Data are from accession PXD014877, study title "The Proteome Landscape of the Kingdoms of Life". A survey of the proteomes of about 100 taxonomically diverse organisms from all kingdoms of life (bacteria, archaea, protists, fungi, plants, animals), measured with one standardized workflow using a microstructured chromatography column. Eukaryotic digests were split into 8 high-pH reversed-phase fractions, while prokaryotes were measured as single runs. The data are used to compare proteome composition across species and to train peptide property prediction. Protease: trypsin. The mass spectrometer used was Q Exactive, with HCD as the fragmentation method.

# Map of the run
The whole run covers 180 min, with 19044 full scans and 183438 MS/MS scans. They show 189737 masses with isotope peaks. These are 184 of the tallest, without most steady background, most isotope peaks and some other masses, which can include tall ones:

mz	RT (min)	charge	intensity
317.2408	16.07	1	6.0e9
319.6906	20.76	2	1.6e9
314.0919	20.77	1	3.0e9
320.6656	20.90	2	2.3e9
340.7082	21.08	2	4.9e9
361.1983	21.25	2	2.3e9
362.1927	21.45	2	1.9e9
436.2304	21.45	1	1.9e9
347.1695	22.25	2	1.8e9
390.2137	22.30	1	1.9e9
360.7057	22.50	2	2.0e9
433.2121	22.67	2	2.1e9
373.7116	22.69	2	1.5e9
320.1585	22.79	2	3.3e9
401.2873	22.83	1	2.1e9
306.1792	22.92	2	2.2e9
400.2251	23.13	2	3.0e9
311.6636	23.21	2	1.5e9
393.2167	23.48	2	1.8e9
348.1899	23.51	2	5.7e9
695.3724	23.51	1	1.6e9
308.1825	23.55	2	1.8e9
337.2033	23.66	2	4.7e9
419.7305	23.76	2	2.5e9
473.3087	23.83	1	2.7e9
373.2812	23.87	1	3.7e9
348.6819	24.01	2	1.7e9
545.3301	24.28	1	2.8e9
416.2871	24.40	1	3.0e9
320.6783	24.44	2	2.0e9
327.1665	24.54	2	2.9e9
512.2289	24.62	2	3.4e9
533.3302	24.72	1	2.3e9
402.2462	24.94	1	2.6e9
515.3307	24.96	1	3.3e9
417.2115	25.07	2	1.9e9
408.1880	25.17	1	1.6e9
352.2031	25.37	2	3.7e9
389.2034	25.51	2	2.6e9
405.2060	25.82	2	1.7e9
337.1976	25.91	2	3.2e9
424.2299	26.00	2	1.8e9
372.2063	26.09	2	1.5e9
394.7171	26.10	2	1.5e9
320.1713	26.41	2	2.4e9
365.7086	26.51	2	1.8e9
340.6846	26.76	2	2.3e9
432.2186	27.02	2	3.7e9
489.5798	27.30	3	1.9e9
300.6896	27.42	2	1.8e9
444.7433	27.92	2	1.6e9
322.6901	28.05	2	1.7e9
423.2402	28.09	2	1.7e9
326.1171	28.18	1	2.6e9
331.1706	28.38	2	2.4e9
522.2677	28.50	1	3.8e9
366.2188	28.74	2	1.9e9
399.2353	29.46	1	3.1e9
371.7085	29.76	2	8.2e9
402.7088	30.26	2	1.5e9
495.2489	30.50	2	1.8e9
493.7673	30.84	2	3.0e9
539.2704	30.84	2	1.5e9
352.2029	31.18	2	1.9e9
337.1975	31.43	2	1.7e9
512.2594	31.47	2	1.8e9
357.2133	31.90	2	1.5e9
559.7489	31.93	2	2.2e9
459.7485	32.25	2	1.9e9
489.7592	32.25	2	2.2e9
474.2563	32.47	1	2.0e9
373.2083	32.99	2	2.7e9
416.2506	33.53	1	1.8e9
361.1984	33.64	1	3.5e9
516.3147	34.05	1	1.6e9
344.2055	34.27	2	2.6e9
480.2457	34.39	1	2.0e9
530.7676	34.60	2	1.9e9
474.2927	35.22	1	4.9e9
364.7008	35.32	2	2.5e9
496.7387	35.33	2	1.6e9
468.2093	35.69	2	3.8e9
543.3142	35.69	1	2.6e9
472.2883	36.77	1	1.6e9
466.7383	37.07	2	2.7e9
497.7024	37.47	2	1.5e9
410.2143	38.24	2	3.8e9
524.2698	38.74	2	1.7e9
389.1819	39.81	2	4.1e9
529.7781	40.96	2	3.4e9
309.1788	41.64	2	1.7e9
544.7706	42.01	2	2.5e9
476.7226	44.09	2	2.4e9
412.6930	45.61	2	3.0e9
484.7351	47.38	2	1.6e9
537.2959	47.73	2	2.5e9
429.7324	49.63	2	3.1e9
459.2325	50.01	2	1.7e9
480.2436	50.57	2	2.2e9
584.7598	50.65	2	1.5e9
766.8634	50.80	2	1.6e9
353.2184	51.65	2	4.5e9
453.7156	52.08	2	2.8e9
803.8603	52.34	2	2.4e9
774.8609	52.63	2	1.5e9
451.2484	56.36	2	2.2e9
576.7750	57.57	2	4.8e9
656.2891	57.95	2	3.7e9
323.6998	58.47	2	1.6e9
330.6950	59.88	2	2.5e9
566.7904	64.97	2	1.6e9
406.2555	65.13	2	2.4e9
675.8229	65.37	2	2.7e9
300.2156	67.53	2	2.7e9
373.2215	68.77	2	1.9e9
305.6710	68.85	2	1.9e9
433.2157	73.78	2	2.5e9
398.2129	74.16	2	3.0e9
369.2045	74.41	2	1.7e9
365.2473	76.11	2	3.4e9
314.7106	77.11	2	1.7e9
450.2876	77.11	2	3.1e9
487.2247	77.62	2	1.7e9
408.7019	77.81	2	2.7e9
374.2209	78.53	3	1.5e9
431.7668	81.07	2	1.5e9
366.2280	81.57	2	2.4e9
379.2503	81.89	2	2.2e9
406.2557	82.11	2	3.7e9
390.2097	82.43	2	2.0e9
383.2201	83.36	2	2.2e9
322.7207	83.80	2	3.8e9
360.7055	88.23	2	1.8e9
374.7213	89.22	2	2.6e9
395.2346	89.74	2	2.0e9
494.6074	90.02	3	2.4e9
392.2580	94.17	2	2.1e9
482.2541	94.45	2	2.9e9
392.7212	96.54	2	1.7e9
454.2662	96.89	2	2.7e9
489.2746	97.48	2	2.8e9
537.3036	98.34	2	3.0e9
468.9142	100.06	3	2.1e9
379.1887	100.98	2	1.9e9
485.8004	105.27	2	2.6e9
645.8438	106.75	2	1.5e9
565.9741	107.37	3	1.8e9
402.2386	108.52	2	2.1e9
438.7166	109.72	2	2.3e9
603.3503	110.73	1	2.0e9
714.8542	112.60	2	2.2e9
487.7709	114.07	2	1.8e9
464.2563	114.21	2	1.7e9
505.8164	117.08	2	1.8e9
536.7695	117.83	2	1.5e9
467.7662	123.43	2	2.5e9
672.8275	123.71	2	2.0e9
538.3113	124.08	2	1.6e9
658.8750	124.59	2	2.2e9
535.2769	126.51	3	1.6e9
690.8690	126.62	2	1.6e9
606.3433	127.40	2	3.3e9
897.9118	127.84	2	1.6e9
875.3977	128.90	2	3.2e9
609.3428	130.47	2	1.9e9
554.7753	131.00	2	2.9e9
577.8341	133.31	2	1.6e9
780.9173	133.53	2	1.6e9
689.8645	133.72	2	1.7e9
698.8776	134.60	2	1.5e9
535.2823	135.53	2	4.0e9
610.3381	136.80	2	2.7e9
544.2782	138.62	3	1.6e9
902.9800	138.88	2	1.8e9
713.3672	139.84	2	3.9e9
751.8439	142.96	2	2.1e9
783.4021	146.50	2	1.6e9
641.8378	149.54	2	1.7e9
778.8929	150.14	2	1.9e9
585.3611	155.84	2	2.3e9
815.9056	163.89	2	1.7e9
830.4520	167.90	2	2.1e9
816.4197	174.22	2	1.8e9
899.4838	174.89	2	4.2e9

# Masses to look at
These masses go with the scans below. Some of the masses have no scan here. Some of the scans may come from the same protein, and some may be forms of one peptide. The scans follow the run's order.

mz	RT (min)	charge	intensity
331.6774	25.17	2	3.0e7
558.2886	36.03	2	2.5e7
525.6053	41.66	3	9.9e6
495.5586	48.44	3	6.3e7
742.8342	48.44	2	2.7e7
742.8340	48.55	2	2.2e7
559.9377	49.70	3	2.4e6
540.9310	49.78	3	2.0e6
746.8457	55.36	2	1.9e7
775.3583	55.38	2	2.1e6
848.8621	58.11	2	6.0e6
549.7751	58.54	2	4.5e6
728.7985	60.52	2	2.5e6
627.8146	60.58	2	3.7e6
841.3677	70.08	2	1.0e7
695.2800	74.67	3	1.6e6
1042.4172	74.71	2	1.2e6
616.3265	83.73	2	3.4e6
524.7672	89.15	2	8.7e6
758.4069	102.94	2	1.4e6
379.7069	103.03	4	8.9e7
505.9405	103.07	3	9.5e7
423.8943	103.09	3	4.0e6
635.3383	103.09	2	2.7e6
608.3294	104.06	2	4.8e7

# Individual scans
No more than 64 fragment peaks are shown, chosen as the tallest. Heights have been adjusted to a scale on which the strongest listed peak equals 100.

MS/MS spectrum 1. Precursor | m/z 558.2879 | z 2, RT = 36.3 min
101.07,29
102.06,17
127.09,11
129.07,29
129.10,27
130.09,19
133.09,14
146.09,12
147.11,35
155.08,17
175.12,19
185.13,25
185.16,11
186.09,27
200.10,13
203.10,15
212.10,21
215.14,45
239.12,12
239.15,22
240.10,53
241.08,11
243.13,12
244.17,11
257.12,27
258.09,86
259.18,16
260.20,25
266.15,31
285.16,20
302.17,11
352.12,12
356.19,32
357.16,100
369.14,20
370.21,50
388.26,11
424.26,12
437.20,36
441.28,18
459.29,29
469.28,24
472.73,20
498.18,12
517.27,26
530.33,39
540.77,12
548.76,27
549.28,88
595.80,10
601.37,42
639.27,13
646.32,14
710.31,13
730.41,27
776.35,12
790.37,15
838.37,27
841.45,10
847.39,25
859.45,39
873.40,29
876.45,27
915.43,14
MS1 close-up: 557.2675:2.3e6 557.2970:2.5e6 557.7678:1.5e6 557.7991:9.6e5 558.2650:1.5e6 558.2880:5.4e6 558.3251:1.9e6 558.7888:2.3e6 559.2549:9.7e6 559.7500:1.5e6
Peak assignments:
y1: 147.11
y2: 260.20
y3: 388.26
y4: 459.29
y5: 530.33
y6: 601.37
y7: 730.41
y8: 859.45
b2: 257.12
y1-H2O: 129.10
y1-NH3: 130.09
y4-H2O: 441.28
y8-H2O: 841.45
b2-H2O: 239.12
b2-NH3: 240.10
b3-NH3: 369.14
b4-NH3: 498.18
b6-H2O: 639.27
b7-H2O: 710.31
b8-H2O: 838.37
a1: 101.07
precursor-H2O++: 549.28
immonium E: 102.06
Hits:
  QQEEAAAQLK (high)

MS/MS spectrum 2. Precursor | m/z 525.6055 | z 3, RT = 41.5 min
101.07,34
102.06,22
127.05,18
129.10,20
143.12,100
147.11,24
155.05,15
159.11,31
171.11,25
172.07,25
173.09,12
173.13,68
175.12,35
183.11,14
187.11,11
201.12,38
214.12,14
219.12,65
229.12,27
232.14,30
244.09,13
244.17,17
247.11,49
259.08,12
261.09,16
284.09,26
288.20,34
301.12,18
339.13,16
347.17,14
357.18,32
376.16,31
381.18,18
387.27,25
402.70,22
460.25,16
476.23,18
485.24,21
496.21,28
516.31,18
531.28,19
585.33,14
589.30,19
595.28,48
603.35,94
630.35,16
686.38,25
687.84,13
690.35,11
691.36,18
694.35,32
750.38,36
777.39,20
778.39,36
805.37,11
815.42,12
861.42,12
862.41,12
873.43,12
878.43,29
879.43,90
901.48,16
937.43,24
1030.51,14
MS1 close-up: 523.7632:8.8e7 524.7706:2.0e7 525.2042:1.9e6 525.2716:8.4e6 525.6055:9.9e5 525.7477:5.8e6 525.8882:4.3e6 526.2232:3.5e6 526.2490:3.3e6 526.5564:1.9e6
Peak assignments:
y1: 147.11
y9: 901.48
y10: 1030.51
y14++: 687.84
b2: 201.12
y1-H2O: 129.10
b2-H2O: 183.11
a2: 173.13
a3: 244.17
immonium E: 102.06
Hits:
  TVASSVEGNADKPTAK (medium)

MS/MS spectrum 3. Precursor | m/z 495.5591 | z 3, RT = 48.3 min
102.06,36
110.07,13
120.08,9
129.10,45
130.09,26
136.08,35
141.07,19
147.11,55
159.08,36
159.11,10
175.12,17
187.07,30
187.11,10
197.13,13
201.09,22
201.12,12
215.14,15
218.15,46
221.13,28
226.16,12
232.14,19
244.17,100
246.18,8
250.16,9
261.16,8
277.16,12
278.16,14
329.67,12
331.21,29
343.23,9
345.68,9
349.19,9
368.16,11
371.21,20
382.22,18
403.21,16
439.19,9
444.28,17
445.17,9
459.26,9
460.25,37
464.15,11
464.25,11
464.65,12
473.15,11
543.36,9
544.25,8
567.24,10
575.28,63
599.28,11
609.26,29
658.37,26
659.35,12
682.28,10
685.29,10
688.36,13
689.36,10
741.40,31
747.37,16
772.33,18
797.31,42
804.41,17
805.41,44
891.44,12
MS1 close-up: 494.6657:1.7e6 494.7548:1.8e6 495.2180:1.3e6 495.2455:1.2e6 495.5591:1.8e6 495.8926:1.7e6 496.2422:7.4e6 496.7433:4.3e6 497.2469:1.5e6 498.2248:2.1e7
Peak assignments:
y1: 175.12
y2: 232.14
y3: 331.21
y4: 460.25
y5: 575.28
y6: 688.36
b3: 368.16
b4: 439.19
b6: 682.28
b7: 797.31
immonium E: 102.06
immonium H: 110.07
Hits:
  TEHAQDDLDEVGR (high)

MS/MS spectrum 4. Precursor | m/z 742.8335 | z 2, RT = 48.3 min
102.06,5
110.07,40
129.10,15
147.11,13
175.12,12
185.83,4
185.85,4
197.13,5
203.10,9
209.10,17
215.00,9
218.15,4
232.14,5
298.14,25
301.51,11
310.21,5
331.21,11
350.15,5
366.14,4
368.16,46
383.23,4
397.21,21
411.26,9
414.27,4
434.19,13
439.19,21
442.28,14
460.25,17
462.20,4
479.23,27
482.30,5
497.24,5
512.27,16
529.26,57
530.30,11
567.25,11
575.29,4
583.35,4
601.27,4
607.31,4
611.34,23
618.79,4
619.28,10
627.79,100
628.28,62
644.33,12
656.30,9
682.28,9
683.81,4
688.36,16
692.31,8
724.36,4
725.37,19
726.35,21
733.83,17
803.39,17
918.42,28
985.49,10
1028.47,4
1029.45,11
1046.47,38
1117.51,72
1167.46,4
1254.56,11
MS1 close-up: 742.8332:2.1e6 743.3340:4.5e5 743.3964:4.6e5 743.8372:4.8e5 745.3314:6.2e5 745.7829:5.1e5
Same neutral mass as scan 3, in a different charge state and at about the same time. Shared peaks include that scan's b4, b6, y1, y2, y3, y4, y5 and y6.
Peak assignments:
y1: 175.12
y2: 232.14
y3: 331.21
y4: 460.25
y5: 575.29
y6: 688.36
y7: 803.39
y8: 918.42
y9: 1046.47
y10: 1117.51
y11: 1254.56
y11++: 627.79
y12++: 692.31
b3: 368.16
b4: 439.19
b5: 567.25
b6: 682.28
y9-H2O: 1028.47
y9-NH3: 1029.45
y11-H2O++: 618.79
y11-NH3++: 619.28
b3-H2O: 350.15
a2: 203.10
precursor-H2O++: 733.83
int HA: 209.10
immonium E: 102.06
immonium H: 110.07
Hits:
  TEHAQDDLDEVGR (high)

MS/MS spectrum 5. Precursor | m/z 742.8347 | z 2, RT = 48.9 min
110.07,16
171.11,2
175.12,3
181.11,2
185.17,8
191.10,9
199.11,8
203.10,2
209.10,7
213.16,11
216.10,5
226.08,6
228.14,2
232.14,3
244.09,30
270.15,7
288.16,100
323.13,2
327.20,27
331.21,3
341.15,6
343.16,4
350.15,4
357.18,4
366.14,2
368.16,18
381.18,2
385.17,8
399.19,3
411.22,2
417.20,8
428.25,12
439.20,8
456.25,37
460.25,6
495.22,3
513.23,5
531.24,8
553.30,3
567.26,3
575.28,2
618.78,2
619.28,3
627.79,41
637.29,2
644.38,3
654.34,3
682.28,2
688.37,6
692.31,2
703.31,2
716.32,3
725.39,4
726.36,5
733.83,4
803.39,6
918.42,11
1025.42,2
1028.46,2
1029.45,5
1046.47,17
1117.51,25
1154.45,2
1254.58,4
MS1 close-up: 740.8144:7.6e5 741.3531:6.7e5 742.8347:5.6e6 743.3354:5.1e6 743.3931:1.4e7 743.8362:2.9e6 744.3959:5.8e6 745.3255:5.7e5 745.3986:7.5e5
Same neutral mass as scan 3, in a different charge state. Recurring here: scan 3's b4, b6, y1, y2, y3, y4, y5 and y6.
Peak assignments:
y1: 175.12
y2: 232.14
y3: 331.21
y4: 460.25
y5: 575.28
y6: 688.37
y7: 803.39
y8: 918.42
y9: 1046.47
y10: 1117.51
y11: 1254.58
y11++: 627.79
y12++: 692.31
b3: 368.16
b4: 439.20
b5: 567.26
b6: 682.28
b9: 1025.42
b10: 1154.45
y9-H2O: 1028.46
y9-NH3: 1029.45
y11-H2O++: 618.78
y11-NH3++: 619.28
b3-H2O: 350.15
a2: 203.10
precursor-H2O++: 733.83
immonium H: 110.07
Hits:
  TEHAQDDLDEVGR (high)

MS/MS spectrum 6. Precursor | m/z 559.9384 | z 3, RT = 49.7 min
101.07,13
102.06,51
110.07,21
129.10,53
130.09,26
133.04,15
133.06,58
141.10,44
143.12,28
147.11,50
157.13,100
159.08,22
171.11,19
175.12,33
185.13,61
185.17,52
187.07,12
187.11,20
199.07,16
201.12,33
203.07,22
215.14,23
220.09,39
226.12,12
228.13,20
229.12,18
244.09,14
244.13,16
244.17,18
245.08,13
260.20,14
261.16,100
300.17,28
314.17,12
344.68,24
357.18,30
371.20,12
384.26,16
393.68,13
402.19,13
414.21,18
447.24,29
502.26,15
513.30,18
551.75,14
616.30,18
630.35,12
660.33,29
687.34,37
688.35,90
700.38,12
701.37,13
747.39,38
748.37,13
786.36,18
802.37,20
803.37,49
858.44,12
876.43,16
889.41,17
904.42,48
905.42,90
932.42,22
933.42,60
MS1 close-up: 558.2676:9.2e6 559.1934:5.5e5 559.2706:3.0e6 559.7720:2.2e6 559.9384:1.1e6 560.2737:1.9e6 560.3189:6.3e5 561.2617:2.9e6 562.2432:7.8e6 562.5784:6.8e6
Peak assignments:
y1: 147.11
y6: 747.39
y7: 876.43
b3: 384.26
b4: 513.30
b6: 802.37
y1-H2O: 129.10
y1-NH3: 130.09
immonium Q: 101.07
immonium E: 102.06
immonium C(cam): 133.04
Hits:
  K[+57.0215]VVEC[+57.0215]EETEELQK (very low)

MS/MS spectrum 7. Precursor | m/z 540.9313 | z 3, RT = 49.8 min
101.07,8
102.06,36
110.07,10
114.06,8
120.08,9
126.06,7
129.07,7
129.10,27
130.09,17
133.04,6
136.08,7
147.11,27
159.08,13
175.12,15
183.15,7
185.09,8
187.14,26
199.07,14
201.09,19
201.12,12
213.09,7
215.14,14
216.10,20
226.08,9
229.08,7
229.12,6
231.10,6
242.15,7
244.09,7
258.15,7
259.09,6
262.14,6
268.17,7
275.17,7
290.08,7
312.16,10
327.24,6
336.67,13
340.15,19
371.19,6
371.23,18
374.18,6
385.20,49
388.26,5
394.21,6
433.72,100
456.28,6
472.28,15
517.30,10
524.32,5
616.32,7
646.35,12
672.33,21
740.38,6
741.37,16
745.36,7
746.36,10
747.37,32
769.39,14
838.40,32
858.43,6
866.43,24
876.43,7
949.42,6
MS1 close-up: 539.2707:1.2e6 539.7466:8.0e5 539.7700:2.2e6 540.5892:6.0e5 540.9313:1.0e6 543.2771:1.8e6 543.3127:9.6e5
Peak assignments:
y1: 147.11
y2: 275.17
y3: 388.26
y4: 517.30
y5: 646.35
y7: 876.43
b3: 327.24
b4: 456.28
b5: 616.32
b6: 745.36
y1-H2O: 129.10
y1-NH3: 130.09
y2-NH3: 258.15
y3-NH3: 371.23
y7-H2O: 858.43
immonium Q: 101.07
immonium E: 102.06
immonium C(cam): 133.04
Hits:
  KVVEC[+57.0215]EETEELQK (high)

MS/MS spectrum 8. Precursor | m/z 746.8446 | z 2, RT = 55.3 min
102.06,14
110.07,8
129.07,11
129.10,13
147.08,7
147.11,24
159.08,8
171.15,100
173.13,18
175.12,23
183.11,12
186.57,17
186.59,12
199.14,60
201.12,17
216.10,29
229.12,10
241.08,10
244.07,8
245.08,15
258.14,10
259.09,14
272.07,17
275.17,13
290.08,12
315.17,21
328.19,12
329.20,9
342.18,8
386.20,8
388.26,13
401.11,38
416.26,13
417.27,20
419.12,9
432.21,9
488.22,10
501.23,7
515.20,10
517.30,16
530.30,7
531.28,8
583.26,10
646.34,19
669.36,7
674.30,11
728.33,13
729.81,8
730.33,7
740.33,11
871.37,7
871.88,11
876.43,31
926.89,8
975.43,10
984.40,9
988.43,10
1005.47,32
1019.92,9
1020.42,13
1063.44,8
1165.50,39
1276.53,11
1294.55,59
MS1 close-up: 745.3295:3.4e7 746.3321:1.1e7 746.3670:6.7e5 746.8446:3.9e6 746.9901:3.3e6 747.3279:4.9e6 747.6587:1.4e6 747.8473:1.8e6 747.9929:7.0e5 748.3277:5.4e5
Compared with scan 7, the neutral mass is about 128.10 Da lighter. Recurring here: that scan's y1, y2, y3, y4, y5 and y7. Shifted by that mass: that scan's b3 to 199.14 (b2 here), b4 to 328.19 (b3 here), b5 to 488.22 (b4 here).
Peak assignments:
y1: 147.11
y2: 275.17
y3: 388.26
y4: 517.30
y5: 646.34
y7: 876.43
y8: 1005.47
y9: 1165.50
y9++: 583.26
y10: 1294.55
b2: 199.14
b3: 328.19
b4: 488.22
y1-H2O: 129.10
y2-NH3: 258.14
y10-H2O: 1276.53
a2: 171.15
int VE-CO: 201.12
int VE: 229.12
int EE-H2O: 241.08
int EE: 259.09
int EC[+57.0215]-H2O: 272.07
int EC[+57.0215]: 290.08
int EC[+57.0215]E-H2O: 401.11
int EC[+57.0215]E: 419.12
immonium E: 102.06
Hits:
  VVEC[+57.0215]EETEELQK (high)

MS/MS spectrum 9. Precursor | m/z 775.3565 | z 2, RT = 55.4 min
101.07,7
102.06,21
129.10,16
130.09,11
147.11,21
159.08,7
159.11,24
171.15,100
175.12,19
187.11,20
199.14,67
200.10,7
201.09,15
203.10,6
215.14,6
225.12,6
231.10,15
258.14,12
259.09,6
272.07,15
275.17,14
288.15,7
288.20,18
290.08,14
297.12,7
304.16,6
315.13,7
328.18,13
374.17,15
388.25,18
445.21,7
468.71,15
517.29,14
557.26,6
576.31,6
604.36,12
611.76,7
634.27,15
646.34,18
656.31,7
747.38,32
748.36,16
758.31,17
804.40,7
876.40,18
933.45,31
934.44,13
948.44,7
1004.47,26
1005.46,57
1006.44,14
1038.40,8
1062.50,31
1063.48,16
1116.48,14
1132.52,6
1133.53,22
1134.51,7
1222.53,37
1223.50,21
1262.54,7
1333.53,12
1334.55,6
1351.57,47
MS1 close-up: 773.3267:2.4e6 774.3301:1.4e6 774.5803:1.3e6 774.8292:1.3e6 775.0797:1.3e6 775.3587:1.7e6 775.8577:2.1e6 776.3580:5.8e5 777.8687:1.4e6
Relative to scan 8, the neutral mass is about 57.02 Da heavier. Recurring here: that scan's b2, b3, y1, y2, y3, y4 and y5. Moved by the same mass, divided by the ion's charge: scan 8's y7 to 933.45, y8 to 1062.50, y9 to 1222.53, y9++ to 611.76, y10 to 1351.57.
Peak assignments:
y1: 147.11
y2: 275.17
y3: 388.25
y4: 517.29
y5: 646.34
y6: 747.38
y7: 933.45
y8: 1062.50
y9: 1222.53
y9++: 611.76
y10: 1351.57
b2: 199.14
b3: 328.18
y1-H2O: 129.10
y1-NH3: 130.09
y2-NH3: 258.14
y10-NH3: 1334.55
a2: 171.15
int TE-CO: 203.10
int TE: 231.10
int EE: 259.09
int EC[+57.0215]-H2O: 272.07
int EC[+57.0215]: 290.08
immonium Q: 101.07
immonium E: 102.06
Hits:
  VVEC[+57.0215]EE[+57.0215]TEELQK (medium)

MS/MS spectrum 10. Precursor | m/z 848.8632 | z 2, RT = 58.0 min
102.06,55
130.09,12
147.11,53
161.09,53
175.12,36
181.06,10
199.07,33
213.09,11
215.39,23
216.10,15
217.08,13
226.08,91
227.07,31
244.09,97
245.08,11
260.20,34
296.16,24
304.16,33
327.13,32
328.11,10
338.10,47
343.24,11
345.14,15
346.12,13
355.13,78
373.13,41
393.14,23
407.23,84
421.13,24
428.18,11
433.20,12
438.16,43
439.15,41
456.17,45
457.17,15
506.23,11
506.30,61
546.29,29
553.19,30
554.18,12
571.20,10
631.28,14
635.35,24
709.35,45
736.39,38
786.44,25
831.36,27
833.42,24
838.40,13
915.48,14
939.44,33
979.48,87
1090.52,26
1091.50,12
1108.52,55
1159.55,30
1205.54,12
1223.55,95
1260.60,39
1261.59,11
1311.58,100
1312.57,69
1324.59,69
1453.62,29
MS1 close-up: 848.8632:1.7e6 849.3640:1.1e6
Peak assignments:
y1: 147.11
y2: 260.20
y3: 407.23
y4: 506.30
y5: 635.35
y6: 736.39
y8: 979.48
y9: 1108.52
y10: 1223.55
y11: 1324.59
b2: 244.09
b3: 373.13
y1-NH3: 130.09
y3-CH4SO: 343.24
y7-CH4SO: 786.44
y7-NH3: 833.42
y8-CH4SO: 915.48
y9-H2O: 1090.52
y9-NH3: 1091.50
y10-CH4SO: 1159.55
y10-H2O: 1205.54
y11-CH4SO: 1260.60
b2-H2O: 226.08
b2-NH3: 227.07
b3-H2O: 355.13
b4-H2O: 456.17
b5-H2O: 571.20
a1: 102.06
a2: 216.10
a3: 345.14
int TD-H2O: 199.07
int TD: 217.08
int DE: 245.08
int ETD-H2O: 328.11
int ETD: 346.12
Hits:
  ENETDEENTEVM[+15.9949]IK (high)

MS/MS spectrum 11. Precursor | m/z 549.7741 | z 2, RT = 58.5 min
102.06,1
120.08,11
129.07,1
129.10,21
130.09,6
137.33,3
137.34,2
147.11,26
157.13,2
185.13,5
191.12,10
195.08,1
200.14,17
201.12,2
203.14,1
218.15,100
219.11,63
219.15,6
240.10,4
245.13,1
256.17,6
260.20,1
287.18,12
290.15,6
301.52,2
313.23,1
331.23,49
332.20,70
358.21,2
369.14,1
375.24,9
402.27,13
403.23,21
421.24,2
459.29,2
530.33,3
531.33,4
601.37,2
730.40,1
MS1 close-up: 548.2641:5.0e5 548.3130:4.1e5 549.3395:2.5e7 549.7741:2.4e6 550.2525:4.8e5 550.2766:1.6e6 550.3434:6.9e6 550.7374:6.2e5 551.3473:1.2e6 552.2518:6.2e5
Against scan 1, the neutral mass is about 17.03 Da lighter. The peaks in common include that scan's y1, y2, y4, y5, y6 and y7. Moved by the same mass: that scan's b2 to 240.10.
Peak assignments:
y1: 147.11
y2: 260.20
y4: 459.29
y5: 530.33
y6: 601.37
y7: 730.40
b2: 240.10
b3: 369.14
y1-H2O: 129.10
y1-NH3: 130.09
immonium E: 102.06
Hits:
  [-17.0265]-QQEEAAAQLK (fairly high)

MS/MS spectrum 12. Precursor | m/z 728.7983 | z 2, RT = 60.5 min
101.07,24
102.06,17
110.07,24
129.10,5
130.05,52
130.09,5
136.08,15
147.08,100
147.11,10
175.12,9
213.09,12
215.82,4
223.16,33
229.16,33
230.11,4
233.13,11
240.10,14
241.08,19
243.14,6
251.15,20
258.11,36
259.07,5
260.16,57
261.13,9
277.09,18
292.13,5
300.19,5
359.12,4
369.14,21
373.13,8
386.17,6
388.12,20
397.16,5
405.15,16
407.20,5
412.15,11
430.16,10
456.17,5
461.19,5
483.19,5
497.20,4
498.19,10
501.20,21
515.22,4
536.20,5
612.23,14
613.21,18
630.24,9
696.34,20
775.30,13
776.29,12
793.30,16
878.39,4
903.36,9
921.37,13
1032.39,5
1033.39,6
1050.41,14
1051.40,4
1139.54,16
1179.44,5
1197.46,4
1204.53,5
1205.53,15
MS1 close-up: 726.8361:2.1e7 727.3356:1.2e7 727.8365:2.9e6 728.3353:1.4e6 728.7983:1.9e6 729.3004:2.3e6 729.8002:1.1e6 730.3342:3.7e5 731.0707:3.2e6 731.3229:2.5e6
Peak assignments:
y1: 147.08
y2: 260.16
y3: 407.20
b2: 258.11
b3: 386.17
b4: 515.22
b5: 630.24
b6: 793.30
b7: 921.37
b8: 1050.41
b9: 1197.46
y1-NH3: 130.05
y2-NH3: 243.14
y7-CH4SO: 878.39
b2-H2O: 240.10
b2-NH3: 241.08
b3-NH3: 369.14
b4-H2O: 497.20
b4-NH3: 498.19
b5-H2O: 612.23
b5-NH3: 613.21
b6-H2O: 775.30
b6-NH3: 776.29
b7-H2O: 903.36
b8-H2O: 1032.39
b8-NH3: 1033.39
b9-H2O: 1179.44
a1: 101.07
a2: 230.11
int M[+15.9949]L-CO: 233.13
int M[+15.9949]L: 261.13
int EM[+15.9949]: 277.09
int YQ: 292.13
int QEM[+15.9949]: 405.15
int QEDY: 536.20
immonium E: 102.06
immonium Y: 136.08
Hits:
  QEQEDYQEM[+15.9949]LQ (high)

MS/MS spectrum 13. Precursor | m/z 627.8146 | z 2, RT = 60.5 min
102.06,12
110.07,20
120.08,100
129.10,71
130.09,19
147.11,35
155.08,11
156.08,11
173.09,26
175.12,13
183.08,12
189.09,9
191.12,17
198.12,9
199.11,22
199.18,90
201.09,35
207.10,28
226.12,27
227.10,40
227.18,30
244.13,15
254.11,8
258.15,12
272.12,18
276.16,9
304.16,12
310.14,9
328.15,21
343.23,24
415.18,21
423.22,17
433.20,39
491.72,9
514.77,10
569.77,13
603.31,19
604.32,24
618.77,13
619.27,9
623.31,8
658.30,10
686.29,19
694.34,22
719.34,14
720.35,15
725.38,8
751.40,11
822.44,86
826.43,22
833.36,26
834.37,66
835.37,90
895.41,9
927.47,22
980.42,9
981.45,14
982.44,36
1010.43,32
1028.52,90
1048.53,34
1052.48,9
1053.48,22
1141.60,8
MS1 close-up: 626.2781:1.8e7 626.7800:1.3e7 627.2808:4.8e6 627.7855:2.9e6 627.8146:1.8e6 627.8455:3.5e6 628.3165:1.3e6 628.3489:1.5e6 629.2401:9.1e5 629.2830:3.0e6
Peak assignments:
y2: 207.10
y4: 433.20
b7: 751.40
b8: 822.44
b10: 1048.53
y2-H2O: 189.09
y4-H2O: 415.18
immonium E: 102.06
Hits:
  KPPDAELAPETS (medium)

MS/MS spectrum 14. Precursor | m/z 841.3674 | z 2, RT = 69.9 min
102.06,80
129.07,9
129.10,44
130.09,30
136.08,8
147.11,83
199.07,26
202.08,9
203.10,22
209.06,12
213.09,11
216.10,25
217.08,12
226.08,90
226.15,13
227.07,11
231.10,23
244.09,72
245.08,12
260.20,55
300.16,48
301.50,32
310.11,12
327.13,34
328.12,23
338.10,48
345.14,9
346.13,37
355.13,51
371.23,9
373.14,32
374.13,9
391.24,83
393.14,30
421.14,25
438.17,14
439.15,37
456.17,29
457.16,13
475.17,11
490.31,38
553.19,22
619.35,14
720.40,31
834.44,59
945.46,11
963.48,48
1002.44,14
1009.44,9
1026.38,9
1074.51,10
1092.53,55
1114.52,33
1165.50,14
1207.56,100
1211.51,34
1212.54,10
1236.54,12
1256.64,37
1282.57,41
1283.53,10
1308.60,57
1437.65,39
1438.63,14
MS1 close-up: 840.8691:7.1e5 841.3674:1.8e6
Peak assignments:
y1: 147.11
y2: 260.20
y3: 391.24
y4: 490.31
y5: 619.35
y6: 720.40
y7: 834.44
y8: 963.48
y9: 1092.53
y10: 1207.56
y11: 1308.60
y12: 1437.65
b2: 244.09
b3: 373.14
y1-H2O: 129.10
y1-NH3: 130.09
y8-H2O: 945.46
y9-H2O: 1074.51
b2-H2O: 226.08
b2-NH3: 227.07
b3-H2O: 355.13
b4-H2O: 456.17
b4-NH3: 457.16
a1: 102.06
a2: 216.10
a3: 345.14
int TD-H2O: 199.07
int ET-CO: 203.10
int ET-H2O: 213.09
int TD: 217.08
int ET: 231.10
int DE: 245.08
int ETD-H2O: 328.12
int ETD: 346.13
Hits:
  ENETDEENTEVMIK picked at isotope +1 (high)

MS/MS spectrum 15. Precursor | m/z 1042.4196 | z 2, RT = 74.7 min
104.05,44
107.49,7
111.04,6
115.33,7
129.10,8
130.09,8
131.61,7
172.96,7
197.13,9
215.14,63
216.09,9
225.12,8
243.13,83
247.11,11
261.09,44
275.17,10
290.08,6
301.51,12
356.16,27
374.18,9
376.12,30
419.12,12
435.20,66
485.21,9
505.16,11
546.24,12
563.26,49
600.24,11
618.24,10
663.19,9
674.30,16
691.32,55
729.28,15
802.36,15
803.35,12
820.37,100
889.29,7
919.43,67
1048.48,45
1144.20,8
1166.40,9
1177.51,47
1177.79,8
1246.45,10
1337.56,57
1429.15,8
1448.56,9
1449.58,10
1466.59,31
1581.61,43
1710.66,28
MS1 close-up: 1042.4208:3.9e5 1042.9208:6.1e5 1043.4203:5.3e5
Peak assignments:
y2: 275.17
y3: 435.20
y4: 563.26
y5: 691.32
y6: 820.37
y7: 919.43
y8: 1048.48
y9: 1177.51
y10: 1337.56
y11: 1466.59
y12: 1581.61
y13: 1710.66
b2: 243.13
b3: 374.18
b5: 618.24
y1-H2O: 129.10
y1-NH3: 130.09
y4-NH3: 546.24
y5-NH3: 674.30
y6-H2O: 802.36
y6-NH3: 803.35
y11-H2O: 1448.56
y11-NH3: 1449.58
b2-H2O: 225.12
b3-H2O: 356.16
b4-H2O: 485.21
b5-H2O: 600.24
b6-H2O: 729.28
b10-H2O: 1246.45
a2: 215.14
int ME: 261.09
int EC[+57.0215]: 290.08
int MED: 376.12
int EC[+57.0215]E: 419.12
int MEDE: 505.16
immonium M: 104.05
Hits:
  ELMEDEC[+57.0215]EEVEQQC[+57.0215]QK (high)

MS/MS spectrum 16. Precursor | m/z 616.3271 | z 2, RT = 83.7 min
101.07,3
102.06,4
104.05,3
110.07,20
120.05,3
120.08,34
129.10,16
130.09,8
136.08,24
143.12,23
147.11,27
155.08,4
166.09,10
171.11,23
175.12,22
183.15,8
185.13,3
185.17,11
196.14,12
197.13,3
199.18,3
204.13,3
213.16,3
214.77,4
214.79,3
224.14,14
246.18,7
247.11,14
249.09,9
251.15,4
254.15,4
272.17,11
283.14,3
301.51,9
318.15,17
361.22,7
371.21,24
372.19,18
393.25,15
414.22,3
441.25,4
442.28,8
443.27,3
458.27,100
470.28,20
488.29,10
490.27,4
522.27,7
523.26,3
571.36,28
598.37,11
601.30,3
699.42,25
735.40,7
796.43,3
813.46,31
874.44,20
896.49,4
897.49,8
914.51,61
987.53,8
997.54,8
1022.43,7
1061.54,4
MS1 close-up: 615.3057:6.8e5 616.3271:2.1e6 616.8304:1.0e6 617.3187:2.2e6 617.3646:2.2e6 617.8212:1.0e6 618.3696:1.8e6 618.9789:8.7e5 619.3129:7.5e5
Peak assignments:
y1: 175.12
y3: 361.22
y4: 458.27
y5: 571.36
y6: 699.42
y7: 813.46
y8: 914.51
y9: 1061.54
b2: 171.11
b3: 318.15
y4-NH3: 441.25
y7-NH3: 796.43
y8-H2O: 896.49
y8-NH3: 897.49
y9-H2O++: 522.27
b3-CH4SO: 254.15
a2: 143.12
int M[+15.9949]T: 249.09
immonium Q: 101.07
immonium M: 104.05
Hits:
  GLM[+15.9949]TNQLPSVR (high)

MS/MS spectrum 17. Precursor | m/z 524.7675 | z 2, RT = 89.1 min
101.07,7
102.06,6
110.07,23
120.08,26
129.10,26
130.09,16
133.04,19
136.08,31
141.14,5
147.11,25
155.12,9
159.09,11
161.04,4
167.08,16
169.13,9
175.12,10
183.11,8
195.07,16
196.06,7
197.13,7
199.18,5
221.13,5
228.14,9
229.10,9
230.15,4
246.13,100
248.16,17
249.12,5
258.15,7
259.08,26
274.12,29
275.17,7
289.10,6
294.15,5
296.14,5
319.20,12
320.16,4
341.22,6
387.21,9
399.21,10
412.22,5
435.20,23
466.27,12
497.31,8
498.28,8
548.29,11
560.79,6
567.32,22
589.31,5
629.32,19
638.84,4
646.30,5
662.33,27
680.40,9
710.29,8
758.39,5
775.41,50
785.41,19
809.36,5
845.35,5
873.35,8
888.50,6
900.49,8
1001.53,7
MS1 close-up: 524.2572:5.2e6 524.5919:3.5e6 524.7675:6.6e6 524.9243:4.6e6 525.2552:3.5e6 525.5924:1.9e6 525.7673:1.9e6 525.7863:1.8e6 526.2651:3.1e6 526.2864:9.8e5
Peak assignments:
y1: 147.11
y2: 275.17
y3: 435.20
y4: 548.29
y5: 662.33
y6: 775.41
y7: 888.50
b2: 274.12
b3: 387.21
y1-H2O: 129.10
y1-NH3: 130.09
y2-NH3: 258.15
y6-NH3: 758.39
a1: 133.04
a2: 246.13
int LLN: 341.22
immonium Q: 101.07
Hits:
  C[+57.0215]LLNIC[+57.0215]QK (high)

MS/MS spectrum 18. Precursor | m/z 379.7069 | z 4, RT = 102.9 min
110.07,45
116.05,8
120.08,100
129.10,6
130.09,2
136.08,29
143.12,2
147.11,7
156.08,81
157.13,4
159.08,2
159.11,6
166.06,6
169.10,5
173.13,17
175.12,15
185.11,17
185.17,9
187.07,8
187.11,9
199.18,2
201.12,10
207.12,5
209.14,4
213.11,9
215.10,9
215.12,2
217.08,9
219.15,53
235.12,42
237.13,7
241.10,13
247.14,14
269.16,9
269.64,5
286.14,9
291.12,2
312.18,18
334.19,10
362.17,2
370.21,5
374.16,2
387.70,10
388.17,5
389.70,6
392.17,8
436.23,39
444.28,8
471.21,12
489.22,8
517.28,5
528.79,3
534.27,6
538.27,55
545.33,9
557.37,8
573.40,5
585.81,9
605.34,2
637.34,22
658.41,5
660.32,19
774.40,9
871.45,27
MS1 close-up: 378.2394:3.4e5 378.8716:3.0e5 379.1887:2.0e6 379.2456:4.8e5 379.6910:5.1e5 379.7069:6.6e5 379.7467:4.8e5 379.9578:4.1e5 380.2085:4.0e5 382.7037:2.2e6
Peak assignments:
y1: 175.12
y2: 312.18
y4: 538.27
y4++: 269.64
y5: 637.34
y6: 774.40
y6++: 387.70
y7: 871.45
y7++: 436.23
y10++: 585.81
b2: 247.14
a2: 219.15
int DA-CO: 159.08
int DA: 187.07
int VD-CO: 187.11
int PH-CO: 207.12
int HV-CO: 209.14
int VD: 215.10
int PH: 235.12
int HV: 237.13
int VDA: 286.14
int PHV: 334.19
int FVD: 362.17
immonium H: 110.07
immonium F: 120.08
Hits:
  VFVDALPHVPEHR (high)

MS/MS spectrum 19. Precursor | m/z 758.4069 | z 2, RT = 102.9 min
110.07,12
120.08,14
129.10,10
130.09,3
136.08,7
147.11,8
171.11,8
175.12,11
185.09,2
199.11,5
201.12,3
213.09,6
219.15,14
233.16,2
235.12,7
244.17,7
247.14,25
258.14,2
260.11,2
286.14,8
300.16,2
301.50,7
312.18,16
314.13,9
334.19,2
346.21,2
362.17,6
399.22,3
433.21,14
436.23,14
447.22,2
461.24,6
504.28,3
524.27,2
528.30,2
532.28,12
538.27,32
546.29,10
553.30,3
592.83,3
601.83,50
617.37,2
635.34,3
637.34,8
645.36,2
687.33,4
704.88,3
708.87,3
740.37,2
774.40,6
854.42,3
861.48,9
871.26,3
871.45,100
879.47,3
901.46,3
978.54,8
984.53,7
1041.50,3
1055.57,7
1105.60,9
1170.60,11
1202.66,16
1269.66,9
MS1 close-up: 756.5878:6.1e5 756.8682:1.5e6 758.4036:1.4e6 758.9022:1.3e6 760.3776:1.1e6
Same neutral mass as scan 18, at another charge and at about the same time. Shared peaks include that scan's b2, y1, y2, y4, y5, y6, y7 and y7++.
Peak assignments:
y1: 175.12
y2: 312.18
y4: 538.27
y5: 637.34
y6: 774.40
y7: 871.45
y7++: 436.23
y8: 984.53
y9: 1055.57
y9++: 528.30
y10: 1170.60
y11: 1269.66
y11++: 635.34
y12++: 708.87
b2: 247.14
b3: 346.21
b4: 461.24
b5: 532.28
b6: 645.36
b8: 879.47
b9: 978.54
y7-NH3: 854.42
a2: 219.15
a5: 504.28
a6: 617.37
int PH: 235.12
int VDA: 286.14
int DAL: 300.16
int PHV: 334.19
int FVD: 362.17
int VDAL: 399.22
int FVDA: 433.21
immonium H: 110.07
immonium F: 120.08
Hits:
  VFVDALPHVPEHR (high)

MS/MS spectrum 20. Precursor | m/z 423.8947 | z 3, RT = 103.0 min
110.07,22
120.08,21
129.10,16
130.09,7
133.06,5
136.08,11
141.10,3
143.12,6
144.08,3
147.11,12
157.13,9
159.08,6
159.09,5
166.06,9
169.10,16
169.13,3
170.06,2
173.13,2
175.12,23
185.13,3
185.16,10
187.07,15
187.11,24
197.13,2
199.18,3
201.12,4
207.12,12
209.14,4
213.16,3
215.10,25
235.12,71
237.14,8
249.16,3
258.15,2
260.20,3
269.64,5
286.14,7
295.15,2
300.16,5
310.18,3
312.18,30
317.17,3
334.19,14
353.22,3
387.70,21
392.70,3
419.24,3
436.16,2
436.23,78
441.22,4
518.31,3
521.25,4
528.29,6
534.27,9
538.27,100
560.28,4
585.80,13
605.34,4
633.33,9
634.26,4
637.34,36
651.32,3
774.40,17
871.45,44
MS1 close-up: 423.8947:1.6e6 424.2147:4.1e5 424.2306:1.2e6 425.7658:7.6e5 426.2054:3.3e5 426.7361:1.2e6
Relative to scan 18, this peptide measures about 246.14 Da lighter. Shared peaks include that scan's y4, y4++, y5, y6, y6++, y7, y7++ and y10++.
Peak assignments:
y1: 175.12
y2: 312.18
y3: 441.22
y4: 538.27
y4++: 269.64
y5: 637.34
y6: 774.40
y6++: 387.70
y7: 871.45
y7++: 436.23
y9++: 528.29
y10++: 585.80
b2: 215.10
b3: 286.14
b6: 633.33
b6++: 317.17
y2-NH3: 295.15
y4-NH3: 521.25
a2: 187.11
a3: 258.15
a6: 605.34
int AL-CO: 157.13
int DA-CO: 159.08
int VP-CO: 169.13
int AL: 185.13
int DA: 187.07
int VP: 197.13
int PH-CO: 207.12
int HV-CO: 209.14
int PH: 235.12
int HV: 237.14
int DAL: 300.16
int PHV: 334.19
int ALPH: 419.24
int PHVPE: 560.28
immonium H: 110.07
Hits:
  VDALPHVPEHR (high)

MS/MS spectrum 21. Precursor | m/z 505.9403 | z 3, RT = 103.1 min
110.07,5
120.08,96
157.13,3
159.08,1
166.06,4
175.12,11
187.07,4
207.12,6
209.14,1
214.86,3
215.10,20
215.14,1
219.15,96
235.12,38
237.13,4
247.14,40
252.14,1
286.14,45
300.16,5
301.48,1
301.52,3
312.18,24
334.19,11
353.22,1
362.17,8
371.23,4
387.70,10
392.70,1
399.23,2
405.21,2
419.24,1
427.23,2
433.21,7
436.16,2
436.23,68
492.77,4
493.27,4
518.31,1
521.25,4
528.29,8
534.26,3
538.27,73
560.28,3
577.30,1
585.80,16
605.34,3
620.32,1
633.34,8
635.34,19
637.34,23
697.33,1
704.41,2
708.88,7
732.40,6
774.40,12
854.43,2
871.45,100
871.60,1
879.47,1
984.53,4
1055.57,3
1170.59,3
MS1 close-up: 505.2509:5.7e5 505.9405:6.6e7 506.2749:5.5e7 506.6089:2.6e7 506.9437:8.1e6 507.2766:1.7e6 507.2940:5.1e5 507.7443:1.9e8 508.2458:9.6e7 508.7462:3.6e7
Same neutral mass as scan 19, in a different charge state and at about the same time. Recurring here: scan 19's y7, y7++, y8, y9, y9++, y10, y11++ and y12++.
Peak assignments:
y1: 175.12
y2: 312.18
y4: 538.27
y5: 637.34
y6: 774.40
y6++: 387.70
y7: 871.45
y7++: 436.23
y8: 984.53
y8++: 492.77
y9: 1055.57
y9++: 528.29
y10: 1170.59
y10++: 585.80
y11++: 635.34
y12++: 708.88
b2: 247.14
b8: 879.47
y4-NH3: 521.25
y5-NH3: 620.32
y7-NH3: 854.43
y7-H2O++: 427.23
a2: 219.15
int DA-CO: 159.08
int DA: 187.07
int PH-CO: 207.12
int HV-CO: 209.14
int VD: 215.10
int PH: 235.12
int HV: 237.13
int VDA: 286.14
int DAL: 300.16
int PHV: 334.19
int FVD: 362.17
int VDAL: 399.23
int FVDA: 433.21
int PHVPE: 560.28
immonium H: 110.07
immonium F: 120.08
y8++ isotope: 493.27
Hits:
  VFVDALPHVPEHR (high)

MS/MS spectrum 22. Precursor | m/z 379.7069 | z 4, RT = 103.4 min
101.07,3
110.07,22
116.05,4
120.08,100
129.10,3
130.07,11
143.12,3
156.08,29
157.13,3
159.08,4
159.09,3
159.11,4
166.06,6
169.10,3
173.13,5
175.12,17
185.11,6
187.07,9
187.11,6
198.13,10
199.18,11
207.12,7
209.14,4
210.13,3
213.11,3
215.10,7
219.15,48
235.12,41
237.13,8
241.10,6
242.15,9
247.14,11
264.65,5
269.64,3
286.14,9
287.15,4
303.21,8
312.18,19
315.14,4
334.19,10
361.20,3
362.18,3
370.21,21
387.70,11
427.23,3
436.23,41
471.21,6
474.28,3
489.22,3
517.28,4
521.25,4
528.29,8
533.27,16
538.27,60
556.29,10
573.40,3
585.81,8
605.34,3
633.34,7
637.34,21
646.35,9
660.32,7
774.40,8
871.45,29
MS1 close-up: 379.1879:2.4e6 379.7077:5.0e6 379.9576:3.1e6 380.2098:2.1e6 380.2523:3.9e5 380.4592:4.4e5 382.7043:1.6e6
Same precursor as scan 18. Shared peaks include that scan's y4, y4++, y5, y6, y6++, y7, y7++ and y10++.
Peak assignments:
y1: 175.12
y2: 312.18
y4: 538.27
y4++: 269.64
y5: 637.34
y6: 774.40
y6++: 387.70
y7: 871.45
y7++: 436.23
y9++: 528.29
y10++: 585.81
b2: 247.14
y4-NH3: 521.25
y7-H2O++: 427.23
a2: 219.15
int DA-CO: 159.08
int DA: 187.07
int VD-CO: 187.11
int PH-CO: 207.12
int HV-CO: 209.14
int VD: 215.10
int PH: 235.12
int HV: 237.13
int VDA: 286.14
int PHV: 334.19
immonium H: 110.07
immonium F: 120.08
Hits:
  VFVDALPHVPEHR (high)

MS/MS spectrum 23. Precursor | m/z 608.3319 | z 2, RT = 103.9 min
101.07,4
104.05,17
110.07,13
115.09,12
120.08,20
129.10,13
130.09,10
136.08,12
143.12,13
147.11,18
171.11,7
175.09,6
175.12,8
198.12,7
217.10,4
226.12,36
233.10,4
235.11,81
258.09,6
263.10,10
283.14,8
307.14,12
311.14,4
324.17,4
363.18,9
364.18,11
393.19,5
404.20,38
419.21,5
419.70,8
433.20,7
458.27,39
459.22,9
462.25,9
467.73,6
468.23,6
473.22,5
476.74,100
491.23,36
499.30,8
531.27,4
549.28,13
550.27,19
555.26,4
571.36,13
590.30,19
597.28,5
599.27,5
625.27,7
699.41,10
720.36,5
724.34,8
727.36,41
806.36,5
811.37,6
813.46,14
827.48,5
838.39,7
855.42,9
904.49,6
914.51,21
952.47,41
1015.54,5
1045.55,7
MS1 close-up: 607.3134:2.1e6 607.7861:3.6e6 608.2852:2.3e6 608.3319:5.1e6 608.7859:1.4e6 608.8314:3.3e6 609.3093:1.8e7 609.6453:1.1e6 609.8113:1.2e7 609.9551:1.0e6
Relative to scan 16, this peptide measures about 15.99 Da lighter. The peaks in common include scan 16's b2, y1, y4, y5, y6, y7 and y8. Shifted by that mass: scan 16's y9 to 1045.55.
Peak assignments:
y1: 175.12
y4: 458.27
y5: 571.36
y6: 699.41
y7: 813.46
y8: 914.51
y9: 1045.55
b2: 171.11
a2: 143.12
immonium Q: 101.07
immonium M: 104.05
Hits:
  GLMTNQLPSVR (high)

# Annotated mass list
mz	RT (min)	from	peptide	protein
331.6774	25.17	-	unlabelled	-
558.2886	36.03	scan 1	QQEEAAAQLK	UPF2
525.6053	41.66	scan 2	TVASSVEGNADKPTAK (uncertain)	HEATR1, if the peptide is right
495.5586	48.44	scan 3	TEHAQDDLDEVGR	HEATR1
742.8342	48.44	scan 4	TEHAQDDLDEVGR	HEATR1
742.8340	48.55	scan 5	TEHAQDDLDEVGR	HEATR1
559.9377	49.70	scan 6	K[+57.0215]VVEC[+57.0215]EETEELQK (only a guess)	HEATR1, if the peptide is right
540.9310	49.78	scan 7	KVVEC[+57.0215]EETEELQK	HEATR1
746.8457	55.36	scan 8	VVEC[+57.0215]EETEELQK	HEATR1
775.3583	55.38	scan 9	VVEC[+57.0215]EE[+57.0215]TEELQK (uncertain)	HEATR1, if the peptide is right
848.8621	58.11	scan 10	ENETDEENTEVM[+15.9949]IK	UPF2
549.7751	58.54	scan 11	[-17.0265]-QQEEAAAQLK	UPF2
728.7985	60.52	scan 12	QEQEDYQEM[+15.9949]LQ	UPF2
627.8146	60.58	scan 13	KPPDAELAPETS (uncertain)	HEATR1, if the peptide is right
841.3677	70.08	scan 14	ENETDEENTEVMIK picked at isotope +1	UPF2
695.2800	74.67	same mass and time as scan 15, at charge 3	ELMEDEC[+57.0215]EEVEQQC[+57.0215]QK	HEATR1
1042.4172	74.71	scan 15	ELMEDEC[+57.0215]EEVEQQC[+57.0215]QK	HEATR1
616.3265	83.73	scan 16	GLM[+15.9949]TNQLPSVR	HEATR1
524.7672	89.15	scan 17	C[+57.0215]LLNIC[+57.0215]QK	HEATR1
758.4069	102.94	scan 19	VFVDALPHVPEHR	HEATR1
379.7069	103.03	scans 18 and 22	VFVDALPHVPEHR	HEATR1
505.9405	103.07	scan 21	VFVDALPHVPEHR	HEATR1
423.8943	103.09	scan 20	VDALPHVPEHR	HEATR1
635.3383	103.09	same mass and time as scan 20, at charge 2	VDALPHVPEHR	HEATR1
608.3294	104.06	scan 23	GLMTNQLPSVR	HEATR1

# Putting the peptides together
- Scans 1, 10, 11, 12 and 14: 3 peptides of Regulator of nonsense transcripts 2 (UPF2, A0A8V0XJ43). These scans cover residues 136-145, 1109-1122 and 1247-1257 of its 1296 residues.
- Scans 3, 4, 5, 7, 8, 15, 16, 17, 18, 19, 20, 21, 22 and 23: 8 peptides of HEAT repeat-containing protein 1 (HEATR1, A0A8V0Y8Z0). These scans cover residues 1348-1355, 1472-1484, 1624-1636, 1697-1707, 1969-1981 and 2202-2217 of its 2234 residues. Scans 2, 6, 9 and 13 may belong here too.